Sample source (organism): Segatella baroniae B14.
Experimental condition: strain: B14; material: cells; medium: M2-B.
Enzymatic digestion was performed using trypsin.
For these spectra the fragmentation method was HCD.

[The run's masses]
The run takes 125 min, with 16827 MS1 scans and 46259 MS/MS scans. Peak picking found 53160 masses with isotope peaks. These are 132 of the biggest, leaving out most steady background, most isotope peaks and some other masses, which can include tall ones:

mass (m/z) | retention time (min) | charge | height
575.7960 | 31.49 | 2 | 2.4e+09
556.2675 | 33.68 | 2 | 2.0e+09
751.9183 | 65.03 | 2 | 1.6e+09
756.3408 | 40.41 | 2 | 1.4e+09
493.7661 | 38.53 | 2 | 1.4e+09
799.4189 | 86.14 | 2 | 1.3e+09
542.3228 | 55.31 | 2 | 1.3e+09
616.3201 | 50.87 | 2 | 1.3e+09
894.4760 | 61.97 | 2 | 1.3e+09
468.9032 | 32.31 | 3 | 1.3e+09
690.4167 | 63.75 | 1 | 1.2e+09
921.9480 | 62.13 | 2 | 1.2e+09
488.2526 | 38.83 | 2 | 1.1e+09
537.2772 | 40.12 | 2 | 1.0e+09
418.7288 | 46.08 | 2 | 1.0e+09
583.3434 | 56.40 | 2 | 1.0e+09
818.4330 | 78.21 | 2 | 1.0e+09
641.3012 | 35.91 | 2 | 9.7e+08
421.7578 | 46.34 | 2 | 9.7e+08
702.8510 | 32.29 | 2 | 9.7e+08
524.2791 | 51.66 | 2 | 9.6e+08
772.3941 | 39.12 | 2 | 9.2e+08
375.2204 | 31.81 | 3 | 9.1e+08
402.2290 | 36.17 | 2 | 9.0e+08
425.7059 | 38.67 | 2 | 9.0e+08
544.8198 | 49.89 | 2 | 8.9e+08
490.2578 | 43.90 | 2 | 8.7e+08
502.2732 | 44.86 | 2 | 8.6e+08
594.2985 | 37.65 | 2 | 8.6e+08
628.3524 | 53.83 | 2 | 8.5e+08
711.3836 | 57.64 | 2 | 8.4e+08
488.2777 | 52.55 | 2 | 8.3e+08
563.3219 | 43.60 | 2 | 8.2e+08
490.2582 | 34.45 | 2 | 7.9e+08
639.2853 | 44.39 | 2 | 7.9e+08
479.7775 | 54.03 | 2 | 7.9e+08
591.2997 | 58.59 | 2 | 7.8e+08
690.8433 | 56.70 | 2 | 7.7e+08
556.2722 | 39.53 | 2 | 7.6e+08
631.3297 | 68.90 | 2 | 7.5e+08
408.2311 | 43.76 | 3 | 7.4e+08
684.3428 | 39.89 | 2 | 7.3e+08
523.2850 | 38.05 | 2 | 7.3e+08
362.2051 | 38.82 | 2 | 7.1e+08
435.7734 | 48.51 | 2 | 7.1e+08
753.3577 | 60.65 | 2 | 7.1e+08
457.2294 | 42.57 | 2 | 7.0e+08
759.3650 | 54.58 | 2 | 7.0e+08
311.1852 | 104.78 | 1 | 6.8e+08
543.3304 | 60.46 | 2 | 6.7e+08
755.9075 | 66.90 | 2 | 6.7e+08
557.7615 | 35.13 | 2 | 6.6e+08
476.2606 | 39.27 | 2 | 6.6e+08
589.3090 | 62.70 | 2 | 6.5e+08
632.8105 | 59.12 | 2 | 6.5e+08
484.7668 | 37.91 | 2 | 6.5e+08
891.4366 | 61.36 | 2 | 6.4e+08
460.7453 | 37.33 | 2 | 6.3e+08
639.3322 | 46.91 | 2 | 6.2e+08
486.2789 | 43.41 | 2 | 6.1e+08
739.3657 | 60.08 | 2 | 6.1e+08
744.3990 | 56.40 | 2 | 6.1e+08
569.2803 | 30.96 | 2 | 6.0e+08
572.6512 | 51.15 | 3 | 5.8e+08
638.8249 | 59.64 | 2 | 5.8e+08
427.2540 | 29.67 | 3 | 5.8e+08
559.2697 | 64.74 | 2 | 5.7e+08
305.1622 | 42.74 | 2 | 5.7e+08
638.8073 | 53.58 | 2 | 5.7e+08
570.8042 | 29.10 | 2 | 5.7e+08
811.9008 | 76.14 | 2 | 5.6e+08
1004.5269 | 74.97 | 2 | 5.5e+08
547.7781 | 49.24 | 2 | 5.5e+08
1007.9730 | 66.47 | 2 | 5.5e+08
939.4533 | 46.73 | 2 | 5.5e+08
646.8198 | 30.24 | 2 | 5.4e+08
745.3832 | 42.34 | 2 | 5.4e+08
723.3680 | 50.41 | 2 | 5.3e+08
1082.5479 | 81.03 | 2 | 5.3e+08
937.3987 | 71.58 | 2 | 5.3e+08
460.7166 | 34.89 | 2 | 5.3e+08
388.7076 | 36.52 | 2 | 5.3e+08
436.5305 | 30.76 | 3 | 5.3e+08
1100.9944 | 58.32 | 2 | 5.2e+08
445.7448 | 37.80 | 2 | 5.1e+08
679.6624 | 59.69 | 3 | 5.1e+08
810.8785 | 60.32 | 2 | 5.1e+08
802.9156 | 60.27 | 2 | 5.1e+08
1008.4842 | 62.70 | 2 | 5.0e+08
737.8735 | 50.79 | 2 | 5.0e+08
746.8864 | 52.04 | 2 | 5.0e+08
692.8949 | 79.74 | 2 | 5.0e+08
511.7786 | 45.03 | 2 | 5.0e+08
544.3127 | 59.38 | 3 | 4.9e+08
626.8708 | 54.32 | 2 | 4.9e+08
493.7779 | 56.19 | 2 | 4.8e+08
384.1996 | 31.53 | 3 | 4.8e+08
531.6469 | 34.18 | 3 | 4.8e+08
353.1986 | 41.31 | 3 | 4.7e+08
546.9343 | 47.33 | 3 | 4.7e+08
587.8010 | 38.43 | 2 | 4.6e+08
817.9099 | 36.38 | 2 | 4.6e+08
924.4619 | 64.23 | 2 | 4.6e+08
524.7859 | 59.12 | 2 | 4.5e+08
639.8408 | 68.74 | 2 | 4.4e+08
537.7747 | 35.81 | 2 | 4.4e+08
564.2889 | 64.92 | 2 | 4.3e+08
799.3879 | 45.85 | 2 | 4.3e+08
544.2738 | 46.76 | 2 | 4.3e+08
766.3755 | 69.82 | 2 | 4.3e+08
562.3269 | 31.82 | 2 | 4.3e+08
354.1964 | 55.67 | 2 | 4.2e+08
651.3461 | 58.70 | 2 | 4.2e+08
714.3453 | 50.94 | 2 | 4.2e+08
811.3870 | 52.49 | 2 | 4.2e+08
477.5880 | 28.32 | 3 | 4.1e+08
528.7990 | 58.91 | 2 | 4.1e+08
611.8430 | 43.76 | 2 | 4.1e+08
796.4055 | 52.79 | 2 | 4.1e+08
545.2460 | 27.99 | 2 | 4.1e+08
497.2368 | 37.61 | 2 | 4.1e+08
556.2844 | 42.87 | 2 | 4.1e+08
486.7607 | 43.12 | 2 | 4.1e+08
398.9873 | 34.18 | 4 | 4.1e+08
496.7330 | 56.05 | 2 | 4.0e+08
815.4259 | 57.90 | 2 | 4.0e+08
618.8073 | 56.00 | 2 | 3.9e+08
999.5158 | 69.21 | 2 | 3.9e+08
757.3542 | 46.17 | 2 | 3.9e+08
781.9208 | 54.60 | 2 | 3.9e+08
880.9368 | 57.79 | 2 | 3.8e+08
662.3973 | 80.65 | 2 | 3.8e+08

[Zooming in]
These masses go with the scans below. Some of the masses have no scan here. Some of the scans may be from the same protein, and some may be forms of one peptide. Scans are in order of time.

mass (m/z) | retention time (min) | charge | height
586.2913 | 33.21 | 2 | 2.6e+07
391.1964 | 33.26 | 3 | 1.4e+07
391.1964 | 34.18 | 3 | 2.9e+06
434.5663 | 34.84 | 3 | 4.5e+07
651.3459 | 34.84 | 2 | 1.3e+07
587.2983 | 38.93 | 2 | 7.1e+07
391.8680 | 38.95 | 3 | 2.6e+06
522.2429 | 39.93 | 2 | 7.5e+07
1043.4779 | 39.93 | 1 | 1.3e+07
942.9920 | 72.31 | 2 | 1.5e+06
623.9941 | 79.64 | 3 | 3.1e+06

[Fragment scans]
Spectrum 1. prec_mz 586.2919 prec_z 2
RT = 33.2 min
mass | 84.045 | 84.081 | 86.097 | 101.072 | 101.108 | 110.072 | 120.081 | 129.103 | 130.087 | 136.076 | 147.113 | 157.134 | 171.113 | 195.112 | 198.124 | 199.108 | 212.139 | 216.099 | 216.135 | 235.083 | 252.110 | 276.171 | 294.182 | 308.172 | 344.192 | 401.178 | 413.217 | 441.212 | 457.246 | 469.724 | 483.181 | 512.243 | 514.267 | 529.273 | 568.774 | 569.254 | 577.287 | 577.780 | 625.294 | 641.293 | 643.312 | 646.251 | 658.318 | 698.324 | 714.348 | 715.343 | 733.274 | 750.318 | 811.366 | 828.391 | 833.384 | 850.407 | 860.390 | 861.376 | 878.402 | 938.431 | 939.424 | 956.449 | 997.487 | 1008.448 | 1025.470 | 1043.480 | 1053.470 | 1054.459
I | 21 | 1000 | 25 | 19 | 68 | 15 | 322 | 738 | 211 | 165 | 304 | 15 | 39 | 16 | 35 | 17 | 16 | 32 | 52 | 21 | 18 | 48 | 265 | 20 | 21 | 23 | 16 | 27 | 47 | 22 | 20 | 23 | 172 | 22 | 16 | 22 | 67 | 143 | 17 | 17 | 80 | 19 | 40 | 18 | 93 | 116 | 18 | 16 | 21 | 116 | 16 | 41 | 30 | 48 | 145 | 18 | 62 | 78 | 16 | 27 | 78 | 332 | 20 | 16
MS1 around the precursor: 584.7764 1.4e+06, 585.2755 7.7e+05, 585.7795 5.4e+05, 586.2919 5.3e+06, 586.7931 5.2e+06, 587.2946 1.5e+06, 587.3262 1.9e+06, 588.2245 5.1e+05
Peak assignments:
  84.08 Imm-K-NH3
  129.10 y1-H2O
  1043.48 y9
  120.08 Imm-F
  147.11 y1
  294.18 y2
  130.09 y1-NH3
  514.27 y4
  136.08 Imm-Y
  878.40 b8
  577.78 precursor-NH3^2
  828.39 y7
  715.34 b7
  714.35 y6
  643.31 y5
  1025.47 b9
  956.45 y8
  101.11 a1
  577.29 precursor-H2O^2
  939.42 y8-NH3
  216.14 b2
  861.38 b8-NH3
  276.17 y2-H2O
  457.25 y3
  850.41 a8
  658.32 b6
  198.12 b2-H2O
  216.10 SQ internal
  860.39 b8-H2O
  1008.45 b9-NH3
  441.21 b4-NH3
  512.24 b5-NH3
  401.18 SQNA internal
  469.72 y8-H2O^2
  529.27 b5
  811.37 y7-NH3
  84.05 Imm-E-H2O
  344.19 b3
  101.07 Imm-Q
  938.43 y8-H2O
  625.29 y5-H2O
  199.11 b2-NH3
  641.29 b6-NH3
Possible identities:
  KSQNAEGYFK - 99%
Source protein: Uncharacterized protein (PBR_1730, D8DW09, Segatella baroniae)

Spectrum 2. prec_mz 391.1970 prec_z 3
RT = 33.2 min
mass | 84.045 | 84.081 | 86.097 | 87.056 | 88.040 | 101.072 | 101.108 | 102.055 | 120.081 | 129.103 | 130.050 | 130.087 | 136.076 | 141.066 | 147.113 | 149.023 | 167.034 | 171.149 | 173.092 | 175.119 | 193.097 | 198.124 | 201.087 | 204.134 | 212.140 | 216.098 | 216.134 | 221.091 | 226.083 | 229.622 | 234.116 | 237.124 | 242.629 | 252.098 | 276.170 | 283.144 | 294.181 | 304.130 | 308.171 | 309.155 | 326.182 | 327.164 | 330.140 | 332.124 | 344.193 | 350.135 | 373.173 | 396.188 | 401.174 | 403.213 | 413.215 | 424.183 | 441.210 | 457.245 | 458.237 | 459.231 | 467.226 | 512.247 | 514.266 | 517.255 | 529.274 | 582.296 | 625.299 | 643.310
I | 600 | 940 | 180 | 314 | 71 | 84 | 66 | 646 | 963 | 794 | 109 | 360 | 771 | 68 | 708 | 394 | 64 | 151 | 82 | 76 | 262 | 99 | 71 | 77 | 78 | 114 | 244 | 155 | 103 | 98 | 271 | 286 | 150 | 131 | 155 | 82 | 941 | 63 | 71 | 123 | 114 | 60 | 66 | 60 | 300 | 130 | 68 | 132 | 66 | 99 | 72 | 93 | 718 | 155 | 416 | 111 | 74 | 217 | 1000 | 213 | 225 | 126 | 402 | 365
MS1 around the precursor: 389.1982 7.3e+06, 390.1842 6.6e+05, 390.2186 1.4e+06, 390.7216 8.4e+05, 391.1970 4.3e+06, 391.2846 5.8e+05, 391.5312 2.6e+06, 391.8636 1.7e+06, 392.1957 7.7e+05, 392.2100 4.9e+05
The same neutral mass as scan 1, in a different charge state and at about the same time. The peaks in common include scan 1's b2, b3, b5, y1, y2, y3, y4 and y5.
Peak assignments:
  514.27 y4
  120.08 Imm-F
  294.18 y2
  84.08 Imm-K-NH3
  129.10 y1-H2O
  136.08 Imm-Y
  441.21 b4-NH3
  147.11 y1
  102.06 Imm-E
  84.05 Imm-E-H2O
  458.24 b4
  625.30 y5-H2O
  643.31 y5
  130.09 y1-NH3
  87.06 Imm-N
  344.19 b3
  193.10 GY-CO internal
  216.13 b2
  529.27 b5
  512.25 b5-NH3
  457.25 y3
  221.09 GY internal
  276.17 y2-H2O
  350.14 EGY internal
  216.10 SQ internal
  326.18 b3-H2O
  198.12 b2-H2O
  229.62 b4^2
  101.07 Imm-Q
  173.09 AE-CO internal
  201.09 AE internal
  101.11 a1
  330.14 SQN internal
  327.16 b3-NH3
  332.12 EGY-H2O internal
Possible identities:
  KSQNAEGYFK - 99%
Source protein: Uncharacterized protein (PBR_1730, D8DW09, Segatella baroniae)

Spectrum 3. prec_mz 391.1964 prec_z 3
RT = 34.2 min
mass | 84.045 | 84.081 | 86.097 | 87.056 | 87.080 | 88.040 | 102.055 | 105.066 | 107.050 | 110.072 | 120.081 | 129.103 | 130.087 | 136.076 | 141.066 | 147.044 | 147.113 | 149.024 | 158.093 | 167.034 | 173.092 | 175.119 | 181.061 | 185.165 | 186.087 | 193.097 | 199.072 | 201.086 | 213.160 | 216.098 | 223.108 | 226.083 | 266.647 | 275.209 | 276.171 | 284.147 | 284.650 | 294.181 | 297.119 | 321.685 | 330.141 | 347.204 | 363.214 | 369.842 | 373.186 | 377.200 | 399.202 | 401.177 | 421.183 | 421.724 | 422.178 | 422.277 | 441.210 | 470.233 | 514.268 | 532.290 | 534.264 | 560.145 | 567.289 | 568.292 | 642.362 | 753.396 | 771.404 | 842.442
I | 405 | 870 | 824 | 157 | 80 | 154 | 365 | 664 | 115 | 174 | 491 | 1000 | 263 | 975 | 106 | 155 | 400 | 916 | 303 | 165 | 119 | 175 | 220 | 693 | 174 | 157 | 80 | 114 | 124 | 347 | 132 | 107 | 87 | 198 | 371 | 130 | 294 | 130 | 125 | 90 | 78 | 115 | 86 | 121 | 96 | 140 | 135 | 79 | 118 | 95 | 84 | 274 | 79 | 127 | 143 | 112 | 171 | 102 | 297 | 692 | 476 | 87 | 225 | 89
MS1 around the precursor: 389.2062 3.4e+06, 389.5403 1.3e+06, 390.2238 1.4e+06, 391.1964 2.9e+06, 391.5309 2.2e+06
Peak assignments: no ion series assigned
Possible identities: no confident match

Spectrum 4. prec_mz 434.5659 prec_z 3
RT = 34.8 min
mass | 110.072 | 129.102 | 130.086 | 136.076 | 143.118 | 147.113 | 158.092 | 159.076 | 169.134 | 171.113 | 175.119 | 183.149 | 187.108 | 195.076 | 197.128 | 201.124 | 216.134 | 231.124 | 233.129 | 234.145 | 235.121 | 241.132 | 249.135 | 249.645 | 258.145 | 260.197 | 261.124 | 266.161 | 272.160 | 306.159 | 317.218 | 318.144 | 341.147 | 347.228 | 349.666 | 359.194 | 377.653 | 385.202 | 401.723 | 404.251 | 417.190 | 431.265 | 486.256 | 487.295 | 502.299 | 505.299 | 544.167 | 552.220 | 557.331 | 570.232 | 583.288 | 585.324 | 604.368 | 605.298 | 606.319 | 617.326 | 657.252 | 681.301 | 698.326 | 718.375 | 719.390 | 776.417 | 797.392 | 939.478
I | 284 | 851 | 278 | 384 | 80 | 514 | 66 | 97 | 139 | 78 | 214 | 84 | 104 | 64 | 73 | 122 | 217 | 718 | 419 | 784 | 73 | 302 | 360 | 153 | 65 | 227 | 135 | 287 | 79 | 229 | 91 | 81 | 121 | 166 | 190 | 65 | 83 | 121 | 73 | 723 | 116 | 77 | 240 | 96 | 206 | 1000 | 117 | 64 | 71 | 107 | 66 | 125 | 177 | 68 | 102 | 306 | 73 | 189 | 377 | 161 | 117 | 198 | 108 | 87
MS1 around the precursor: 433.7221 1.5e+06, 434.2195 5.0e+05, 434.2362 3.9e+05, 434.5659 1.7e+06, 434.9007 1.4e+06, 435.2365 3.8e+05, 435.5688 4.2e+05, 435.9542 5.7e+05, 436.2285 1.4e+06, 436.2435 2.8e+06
Peak assignments:
  505.30 y5
  129.10 y1-H2O
  234.15 y2
  404.25 y4
  147.11 y1
  233.13 PY-CO internal
  136.08 Imm-Y
  698.33 b6
  249.14 b2-NH3
  266.16 b2
  110.07 Imm-H
  130.09 y1-NH3
  216.13 y2-H2O
  776.42 y8
  349.67 b6^2
  681.30 b6-NH3
  604.37 y6
  347.23 y3
  261.12 PY internal
  201.12 VT internal
  719.39 y7
  797.39 b7
  159.08 TG internal
  939.48 y9
  318.14 PYG internal
  143.12 GL-CO internal
  272.16 TGL internal
  171.11 GL internal
  359.19 TGLS internal
  258.15 VTG internal
Possible identities:
  KHPYGDVTGLSK - 99%
Source protein: Uncharacterized protein (PBR_1730, D8DW09, Segatella baroniae)

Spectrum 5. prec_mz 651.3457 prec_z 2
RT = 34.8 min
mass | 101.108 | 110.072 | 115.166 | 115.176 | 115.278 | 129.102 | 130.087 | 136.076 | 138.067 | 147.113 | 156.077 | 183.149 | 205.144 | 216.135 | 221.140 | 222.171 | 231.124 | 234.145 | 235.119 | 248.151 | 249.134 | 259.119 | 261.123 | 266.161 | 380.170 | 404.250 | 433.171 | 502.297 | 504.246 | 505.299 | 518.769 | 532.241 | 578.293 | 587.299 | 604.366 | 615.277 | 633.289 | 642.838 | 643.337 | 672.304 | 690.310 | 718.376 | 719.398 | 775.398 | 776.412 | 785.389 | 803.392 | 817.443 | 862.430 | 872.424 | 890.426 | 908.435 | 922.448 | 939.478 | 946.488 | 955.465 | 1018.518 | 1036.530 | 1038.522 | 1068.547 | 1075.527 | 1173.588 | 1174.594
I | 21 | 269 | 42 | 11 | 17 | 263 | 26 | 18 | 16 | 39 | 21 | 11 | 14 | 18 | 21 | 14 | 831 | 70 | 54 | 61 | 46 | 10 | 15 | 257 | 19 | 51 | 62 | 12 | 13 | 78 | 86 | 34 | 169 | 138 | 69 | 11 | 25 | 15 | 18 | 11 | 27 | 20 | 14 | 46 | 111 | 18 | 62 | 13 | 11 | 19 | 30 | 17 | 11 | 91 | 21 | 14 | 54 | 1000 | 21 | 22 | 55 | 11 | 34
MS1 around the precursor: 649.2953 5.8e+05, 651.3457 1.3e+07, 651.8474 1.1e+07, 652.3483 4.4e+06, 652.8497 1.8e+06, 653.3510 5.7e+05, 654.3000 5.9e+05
The same neutral mass as scan 4, at another charge and at about the same time. Shared peaks include scan 4's y1, y2, y4, y5, y6, y7, y8 and y9.
Peak assignments:
  1036.53 y10
  110.07 Imm-H
  129.10 y1-H2O
  266.16 b2
  578.29 b11^2
  587.30 y11^2
  776.41 y8
  939.48 y9
  518.77 y10^2
  505.30 y5
  234.15 y2
  604.37 y6
  433.17 PYGD internal
  248.15 b2-H2O
  1018.52 y10-H2O
  235.12 HP internal
  404.25 y4
  249.13 b2-NH3
  147.11 y1
  532.24 PYGDV internal
  130.09 y1-NH3
  633.29 PYGDVT internal
  1068.55 b10
  101.11 a1
  216.14 y2-H2O
  643.34 precursor-NH3^2+i
  136.08 Imm-Y
  261.12 PY internal
  642.84 precursor-NH3^2
  719.40 y7
  955.47 b9
  1173.59 y11
  922.45 y9-NH3
Possible identities:
  KHPYGDVTGLSK - 99%
Source protein: Uncharacterized protein (PBR_1730, D8DW09, Segatella baroniae)

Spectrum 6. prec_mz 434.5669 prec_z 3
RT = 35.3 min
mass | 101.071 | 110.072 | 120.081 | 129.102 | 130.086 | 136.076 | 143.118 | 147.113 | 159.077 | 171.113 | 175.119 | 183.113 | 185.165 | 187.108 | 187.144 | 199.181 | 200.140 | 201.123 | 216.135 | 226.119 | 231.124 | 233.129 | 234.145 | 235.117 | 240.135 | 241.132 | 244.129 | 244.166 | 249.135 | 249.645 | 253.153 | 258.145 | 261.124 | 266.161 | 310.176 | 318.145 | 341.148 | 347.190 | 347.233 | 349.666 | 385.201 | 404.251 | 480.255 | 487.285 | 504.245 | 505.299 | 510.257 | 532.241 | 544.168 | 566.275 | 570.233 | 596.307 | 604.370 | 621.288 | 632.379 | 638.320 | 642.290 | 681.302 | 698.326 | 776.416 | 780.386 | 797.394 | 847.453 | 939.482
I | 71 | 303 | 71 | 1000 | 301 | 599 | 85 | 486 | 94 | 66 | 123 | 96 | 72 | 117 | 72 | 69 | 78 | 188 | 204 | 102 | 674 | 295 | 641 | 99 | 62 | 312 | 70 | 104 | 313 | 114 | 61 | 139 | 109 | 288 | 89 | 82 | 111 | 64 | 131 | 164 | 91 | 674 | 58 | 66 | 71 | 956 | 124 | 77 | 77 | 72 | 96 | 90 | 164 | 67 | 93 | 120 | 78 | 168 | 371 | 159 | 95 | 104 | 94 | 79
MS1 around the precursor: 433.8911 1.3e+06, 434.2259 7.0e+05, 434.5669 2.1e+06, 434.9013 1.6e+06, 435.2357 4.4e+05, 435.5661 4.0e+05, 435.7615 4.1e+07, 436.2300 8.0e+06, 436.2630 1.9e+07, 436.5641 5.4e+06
The same neutral mass as scan 5, in a different charge state. Shared peaks include that scan's b2, y1, y2, y4, y5, y6, y8 and y9.
Peak assignments:
  129.10 y1-H2O
  505.30 y5
  404.25 y4
  234.15 y2
  136.08 Imm-Y
  147.11 y1
  698.33 b6
  249.14 b2-NH3
  110.07 Imm-H
  130.09 y1-NH3
  233.13 PY-CO internal
  266.16 b2
  216.14 y2-H2O
  201.12 VT internal
  681.30 b6-NH3
  604.37 y6
  349.67 b6^2
  776.42 y8
  258.15 VTG internal
  347.23 y3
  510.26 y10-NH3^2
  261.12 PY internal
  797.39 b7
  235.12 HP internal
  183.11 VT-H2O internal
  159.08 TG internal
  143.12 GL-CO internal
  318.15 PYG internal
  939.48 y9
  532.24 PYGDV internal
  566.28 b5-NH3
  171.11 GL internal
  487.29 y5-H2O
  240.14 VTG-H2O internal
  253.15 y5^2
Possible identities:
  KHPYGDVTGLSK - 99%
Source protein: Uncharacterized protein (PBR_1730, D8DW09, Segatella baroniae)

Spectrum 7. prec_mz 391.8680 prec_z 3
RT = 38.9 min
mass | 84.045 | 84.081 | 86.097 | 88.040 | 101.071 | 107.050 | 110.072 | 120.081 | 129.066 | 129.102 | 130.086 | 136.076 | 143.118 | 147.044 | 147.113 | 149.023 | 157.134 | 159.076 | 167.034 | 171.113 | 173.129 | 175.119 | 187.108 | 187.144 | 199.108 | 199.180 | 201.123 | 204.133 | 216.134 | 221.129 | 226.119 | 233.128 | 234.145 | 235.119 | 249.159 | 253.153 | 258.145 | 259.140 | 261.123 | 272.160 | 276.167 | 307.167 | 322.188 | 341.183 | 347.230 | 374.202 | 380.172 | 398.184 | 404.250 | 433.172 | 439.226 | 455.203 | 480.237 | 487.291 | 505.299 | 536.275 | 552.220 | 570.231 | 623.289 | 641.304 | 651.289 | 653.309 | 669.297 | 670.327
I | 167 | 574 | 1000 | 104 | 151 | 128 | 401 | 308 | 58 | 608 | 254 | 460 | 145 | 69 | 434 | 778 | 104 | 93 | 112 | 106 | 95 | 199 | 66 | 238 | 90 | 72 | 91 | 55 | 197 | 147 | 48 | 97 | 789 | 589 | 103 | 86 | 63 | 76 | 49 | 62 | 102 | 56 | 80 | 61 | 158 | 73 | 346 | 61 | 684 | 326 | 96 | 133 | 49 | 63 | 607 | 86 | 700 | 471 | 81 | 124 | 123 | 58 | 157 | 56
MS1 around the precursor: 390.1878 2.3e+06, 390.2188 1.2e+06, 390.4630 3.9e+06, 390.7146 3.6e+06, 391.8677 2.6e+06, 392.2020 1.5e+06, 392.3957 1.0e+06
Compared with scan 4, the neutral mass is about 128.09 Da lighter. Shared peaks include that scan's y1, y2, y3, y4 and y5. Shifted by that mass: scan 4's b6 to 570.23 (b5 here), b7 to 669.30 (b6 here).
Peak assignments:
  86.10 Imm-L/I
  234.15 y2
  552.22 b5-H2O
  404.25 y4
  129.10 y1-H2O
  505.30 y5
  235.12 b2
  84.08 Imm-K-NH3
  570.23 b5
  136.08 Imm-Y
  147.11 y1
  110.07 Imm-H
  380.17 b3-H2O
  433.17 PYGD internal
  130.09 y1-NH3
  216.13 y2-H2O
  347.23 y3
  669.30 b6
  143.12 GL-CO internal
  455.20 b4
  641.30 a6
  651.29 b6-H2O
  171.11 GL internal
  88.04 Imm-D
  233.13 PY-CO internal
  173.13 VT-CO internal
  159.08 TG internal
  201.12 VT internal
  253.15 y5^2
  258.15 VTG internal
  487.29 y5-H2O
  272.16 TGL internal
  398.18 b3
  261.12 PY internal
Possible identities:
  HPYGDVTGLSK - 99%
Source protein: Uncharacterized protein (PBR_1730, D8DW09, Segatella baroniae)

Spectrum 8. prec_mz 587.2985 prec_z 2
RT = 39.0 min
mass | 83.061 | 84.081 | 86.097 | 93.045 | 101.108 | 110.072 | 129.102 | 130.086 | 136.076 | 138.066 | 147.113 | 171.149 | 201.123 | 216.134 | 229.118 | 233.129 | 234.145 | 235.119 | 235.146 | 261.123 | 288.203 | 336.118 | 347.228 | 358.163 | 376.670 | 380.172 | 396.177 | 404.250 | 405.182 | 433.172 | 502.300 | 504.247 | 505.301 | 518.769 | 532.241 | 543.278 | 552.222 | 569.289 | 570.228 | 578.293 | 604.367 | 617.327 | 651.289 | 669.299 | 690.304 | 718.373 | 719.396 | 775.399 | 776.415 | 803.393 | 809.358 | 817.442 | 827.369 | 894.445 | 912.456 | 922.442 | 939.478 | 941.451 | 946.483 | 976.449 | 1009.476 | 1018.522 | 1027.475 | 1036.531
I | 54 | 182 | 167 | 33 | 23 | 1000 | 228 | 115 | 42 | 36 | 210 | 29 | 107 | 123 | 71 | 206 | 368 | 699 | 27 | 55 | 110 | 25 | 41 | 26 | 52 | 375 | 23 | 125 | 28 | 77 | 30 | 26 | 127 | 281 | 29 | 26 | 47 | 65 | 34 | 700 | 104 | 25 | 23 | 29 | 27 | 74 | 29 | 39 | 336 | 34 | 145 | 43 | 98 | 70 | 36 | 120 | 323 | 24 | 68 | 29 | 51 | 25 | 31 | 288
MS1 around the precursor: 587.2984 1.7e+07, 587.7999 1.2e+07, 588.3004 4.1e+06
The same neutral mass as scan 7, at another charge and at about the same time. Shared peaks include that scan's b2, b5, b6, y1, y2, y3, y4 and y5.
Peak assignments:
  110.07 Imm-H
  578.29 precursor-H2O^2
  235.12 b2
  380.17 b3-H2O
  234.15 y2
  776.42 y8
  939.48 y9
  1036.53 y10
  518.77 y10^2
  129.10 y1-H2O
  147.11 y1
  233.13 PY-CO internal
  84.08 Imm-K-NH3
  86.10 Imm-L/I
  809.36 b8-H2O
  505.30 y5
  404.25 y4
  216.13 y2-H2O
  922.44 b9-H2O
  130.09 y1-NH3
  201.12 VT internal
  604.37 y6
  827.37 b8
  433.17 PYGD internal
  261.12 PY internal
  376.67 b7-H2O^2
  1009.48 b10-H2O
  552.22 b5-H2O
  136.08 Imm-Y
  347.23 y3
  570.23 b5
  1027.48 b10
  532.24 PYGDV internal
  669.30 b6
  719.40 y7
  405.18 b8-H2O^2
  336.12 YGD internal
  1018.52 y10-H2O
  651.29 b6-H2O
  101.11 Imm-K
Possible identities:
  HPYGDVTGLSK - 99%
Source protein: Uncharacterized protein (PBR_1730, D8DW09, Segatella baroniae)
Likely co-fragmented peptide: VEEVTDANGLK/2 at m/z 587.80, with b2 229.12, b3 358.16, y5 502.30, y6 617.33, y7 718.37, y8 817.44, y9 946.48

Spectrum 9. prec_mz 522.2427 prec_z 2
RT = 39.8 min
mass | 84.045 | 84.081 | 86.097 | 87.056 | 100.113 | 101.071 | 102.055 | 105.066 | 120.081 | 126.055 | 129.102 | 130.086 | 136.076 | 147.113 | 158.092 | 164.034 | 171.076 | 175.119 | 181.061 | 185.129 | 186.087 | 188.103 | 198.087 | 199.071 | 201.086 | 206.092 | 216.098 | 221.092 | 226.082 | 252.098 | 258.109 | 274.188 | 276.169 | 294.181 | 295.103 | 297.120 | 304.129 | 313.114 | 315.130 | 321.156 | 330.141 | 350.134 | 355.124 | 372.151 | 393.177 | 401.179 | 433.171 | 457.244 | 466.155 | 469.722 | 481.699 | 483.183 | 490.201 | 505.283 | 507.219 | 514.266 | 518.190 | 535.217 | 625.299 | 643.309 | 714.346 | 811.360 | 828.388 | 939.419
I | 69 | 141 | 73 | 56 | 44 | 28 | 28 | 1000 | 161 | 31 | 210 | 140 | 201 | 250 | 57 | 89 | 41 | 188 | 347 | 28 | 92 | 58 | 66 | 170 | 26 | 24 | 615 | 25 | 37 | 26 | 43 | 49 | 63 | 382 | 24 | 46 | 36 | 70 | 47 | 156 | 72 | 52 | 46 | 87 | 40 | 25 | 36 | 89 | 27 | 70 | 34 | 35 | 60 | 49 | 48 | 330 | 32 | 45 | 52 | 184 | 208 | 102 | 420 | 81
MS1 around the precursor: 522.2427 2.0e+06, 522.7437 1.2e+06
Against scan 2, the neutral mass is about 128.10 Da lighter. Shared peaks include scan 2's y1, y2, y3, y4 and y5. Shifted by that mass: scan 2's b3 to 216.10 (b2 here), b4 to 330.14 (b3 here), b5 to 401.18 (b4 here).
Peak assignments:
  216.10 b2
  828.39 y7
  294.18 y2
  514.27 y4
  147.11 y1
  129.10 y1-H2O
  714.35 y6
  136.08 Imm-Y
  643.31 y5
  199.07 b2-NH3
  120.08 Imm-F
  84.08 Imm-K-NH3
  130.09 y1-NH3
  811.36 y7-NH3
  186.09 NA internal
  457.24 y3
  372.15 NAEG internal
  939.42 y8-NH3
  330.14 b3
  469.72 y8-H2O^2
  313.11 b3-NH3
  84.05 Imm-E-H2O
  198.09 b2-H2O
  276.17 y2-H2O
  188.10 a2
  158.09 NA-CO internal
  87.06 Imm-N
  350.13 EGY internal
  625.30 y5-H2O
  315.13 NAE internal
  297.12 NAE-H2O internal
  258.11 AEG internal
  101.07 Imm-Q
  102.06 Imm-E
  201.09 AE internal
  221.09 GY internal
  401.18 b4
Possible identities:
  SQNAEGYFK - 99%
Source protein: Uncharacterized protein (PBR_1730, D8DW09, Segatella baroniae)

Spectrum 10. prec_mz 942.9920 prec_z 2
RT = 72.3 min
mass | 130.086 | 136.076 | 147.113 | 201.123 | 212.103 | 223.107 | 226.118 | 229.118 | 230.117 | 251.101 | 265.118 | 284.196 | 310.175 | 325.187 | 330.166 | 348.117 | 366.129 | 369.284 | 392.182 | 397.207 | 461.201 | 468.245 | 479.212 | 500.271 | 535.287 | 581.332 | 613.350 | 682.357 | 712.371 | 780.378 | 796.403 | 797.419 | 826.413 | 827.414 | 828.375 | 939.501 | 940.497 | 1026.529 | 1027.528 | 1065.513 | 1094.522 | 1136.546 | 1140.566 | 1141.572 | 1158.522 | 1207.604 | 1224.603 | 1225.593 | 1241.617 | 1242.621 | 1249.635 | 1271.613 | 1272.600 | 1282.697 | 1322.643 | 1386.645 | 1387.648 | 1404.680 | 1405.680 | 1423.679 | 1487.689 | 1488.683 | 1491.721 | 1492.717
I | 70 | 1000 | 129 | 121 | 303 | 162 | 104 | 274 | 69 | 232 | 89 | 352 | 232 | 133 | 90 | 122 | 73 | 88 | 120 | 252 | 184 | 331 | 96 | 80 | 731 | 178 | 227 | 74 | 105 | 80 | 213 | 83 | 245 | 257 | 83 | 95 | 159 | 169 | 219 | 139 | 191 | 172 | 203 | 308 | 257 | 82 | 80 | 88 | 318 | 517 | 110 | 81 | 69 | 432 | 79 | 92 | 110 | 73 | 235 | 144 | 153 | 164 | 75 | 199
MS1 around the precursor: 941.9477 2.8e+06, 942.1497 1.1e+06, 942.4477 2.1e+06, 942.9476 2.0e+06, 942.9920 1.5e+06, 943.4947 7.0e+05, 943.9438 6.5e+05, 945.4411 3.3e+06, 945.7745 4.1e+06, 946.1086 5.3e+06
Peak assignments:
  136.08 Imm-Y
  535.29 y4
  284.20 b3
  1158.52 y10
  310.18 y2
  613.35 b6
  796.40 y7
  1094.52 y10-CH4SO
  1488.68 y13+i
  1487.69 y13
  1423.68 y13-CH4SO
  147.11 y1
  1387.65 y12+i
  1386.65 y12
  330.17 ITD internal
  1207.60 y11-CH4SO
  1271.61 y11
  1322.64 y12-CH4SO
  682.36 y5
  130.09 y1-NH3
Possible identities:
  LGIITDISQM[Oxidation]GGFPQYK via the M+1 peak - 90%
Source protein: Uncharacterized protein (PBR_1730, D8DW09, Segatella baroniae)

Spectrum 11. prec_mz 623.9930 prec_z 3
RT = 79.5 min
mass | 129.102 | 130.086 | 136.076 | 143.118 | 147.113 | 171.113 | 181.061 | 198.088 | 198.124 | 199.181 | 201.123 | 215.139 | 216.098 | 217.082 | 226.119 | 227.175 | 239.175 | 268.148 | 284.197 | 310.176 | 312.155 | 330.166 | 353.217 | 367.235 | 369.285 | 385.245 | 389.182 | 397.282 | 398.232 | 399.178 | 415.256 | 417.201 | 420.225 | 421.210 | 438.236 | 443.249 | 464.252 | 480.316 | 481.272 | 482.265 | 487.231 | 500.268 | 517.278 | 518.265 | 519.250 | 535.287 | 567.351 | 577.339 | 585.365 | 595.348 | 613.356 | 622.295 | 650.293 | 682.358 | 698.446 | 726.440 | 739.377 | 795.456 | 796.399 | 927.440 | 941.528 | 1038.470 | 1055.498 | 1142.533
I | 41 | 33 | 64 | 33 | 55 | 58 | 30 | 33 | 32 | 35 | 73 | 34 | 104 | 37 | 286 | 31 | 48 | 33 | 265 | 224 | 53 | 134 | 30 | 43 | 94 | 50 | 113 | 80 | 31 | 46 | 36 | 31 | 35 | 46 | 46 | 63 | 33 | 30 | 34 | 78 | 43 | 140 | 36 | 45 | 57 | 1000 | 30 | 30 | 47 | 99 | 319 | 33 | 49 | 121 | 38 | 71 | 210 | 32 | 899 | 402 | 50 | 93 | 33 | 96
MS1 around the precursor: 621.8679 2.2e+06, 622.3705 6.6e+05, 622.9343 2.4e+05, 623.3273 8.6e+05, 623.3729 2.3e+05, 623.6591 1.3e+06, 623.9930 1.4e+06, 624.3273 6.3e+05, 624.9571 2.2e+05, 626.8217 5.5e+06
Peak assignments:
  535.29 y4
  796.40 y7
  927.44 y8
  613.36 b6
  226.12 PQ internal
  284.20 b3
  310.18 y2
  739.38 y6
  330.17 ITD internal
  682.36 y5
  389.18 PQY internal
  216.10 SQ internal
  595.35 b6-H2O
  1142.53 y10
  369.29 a4
  1038.47 y9-NH3
  397.28 b4
  201.12 IS internal
  726.44 b7
  136.08 Imm-Y
  443.25 IITD internal
  171.11 b2
  147.11 y1
  312.16 ITD-H2O internal
  385.25 GIIT internal
  941.53 b9
  585.37 a6
  438.24 y3
  421.21 y3-NH3
  518.27 y4-NH3
  129.10 y1-H2O
  698.45 a7
  217.08 TD internal
  517.28 y4-H2O
  420.23 y3-H2O
  199.18 II-CO internal
  215.14 IT internal
  1055.50 y9
  130.09 y1-NH3
  198.09 SQ-H2O internal
  143.12 a2
  268.15 y4^2
  198.12 PQ-CO internal
  795.46 b8-H2O
  227.18 II internal
  417.20 TDIS internal
  480.32 b5-H2O
Possible identities:
  LGIITDISQMGGFPQYK via the M+2 peak - 99%
Source protein: Uncharacterized protein (PBR_1730, D8DW09, Segatella baroniae)

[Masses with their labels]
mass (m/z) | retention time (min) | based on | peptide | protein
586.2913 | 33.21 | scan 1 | KSQNAEGYFK | Uncharacterized protein (D8DW09)
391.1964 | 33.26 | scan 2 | KSQNAEGYFK | Uncharacterized protein (D8DW09)
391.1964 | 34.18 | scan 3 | unknown | -
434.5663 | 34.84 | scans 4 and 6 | KHPYGDVTGLSK | Uncharacterized protein (D8DW09)
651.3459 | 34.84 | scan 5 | KHPYGDVTGLSK | Uncharacterized protein (D8DW09)
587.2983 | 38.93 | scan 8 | HPYGDVTGLSK | Uncharacterized protein (D8DW09)
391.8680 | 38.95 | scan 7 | HPYGDVTGLSK | Uncharacterized protein (D8DW09)
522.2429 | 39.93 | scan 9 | SQNAEGYFK | Uncharacterized protein (D8DW09)
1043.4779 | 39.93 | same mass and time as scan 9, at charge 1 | SQNAEGYFK | Uncharacterized protein (D8DW09)
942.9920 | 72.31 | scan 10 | LGIITDISQM[Oxidation]GGFPQYK via the M+1 peak | Uncharacterized protein (D8DW09)
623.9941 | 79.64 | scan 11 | LGIITDISQMGGFPQYK via the M+2 peak | Uncharacterized protein (D8DW09)

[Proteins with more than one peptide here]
- Scans 1, 2, 4, 5, 6, 7, 8, 9, 10 and 11: 5 peptides of Uncharacterized protein (PBR_1730, D8DW09, Segatella baroniae). These scans cover residues 456-477 and 488-504 of its 579 residues.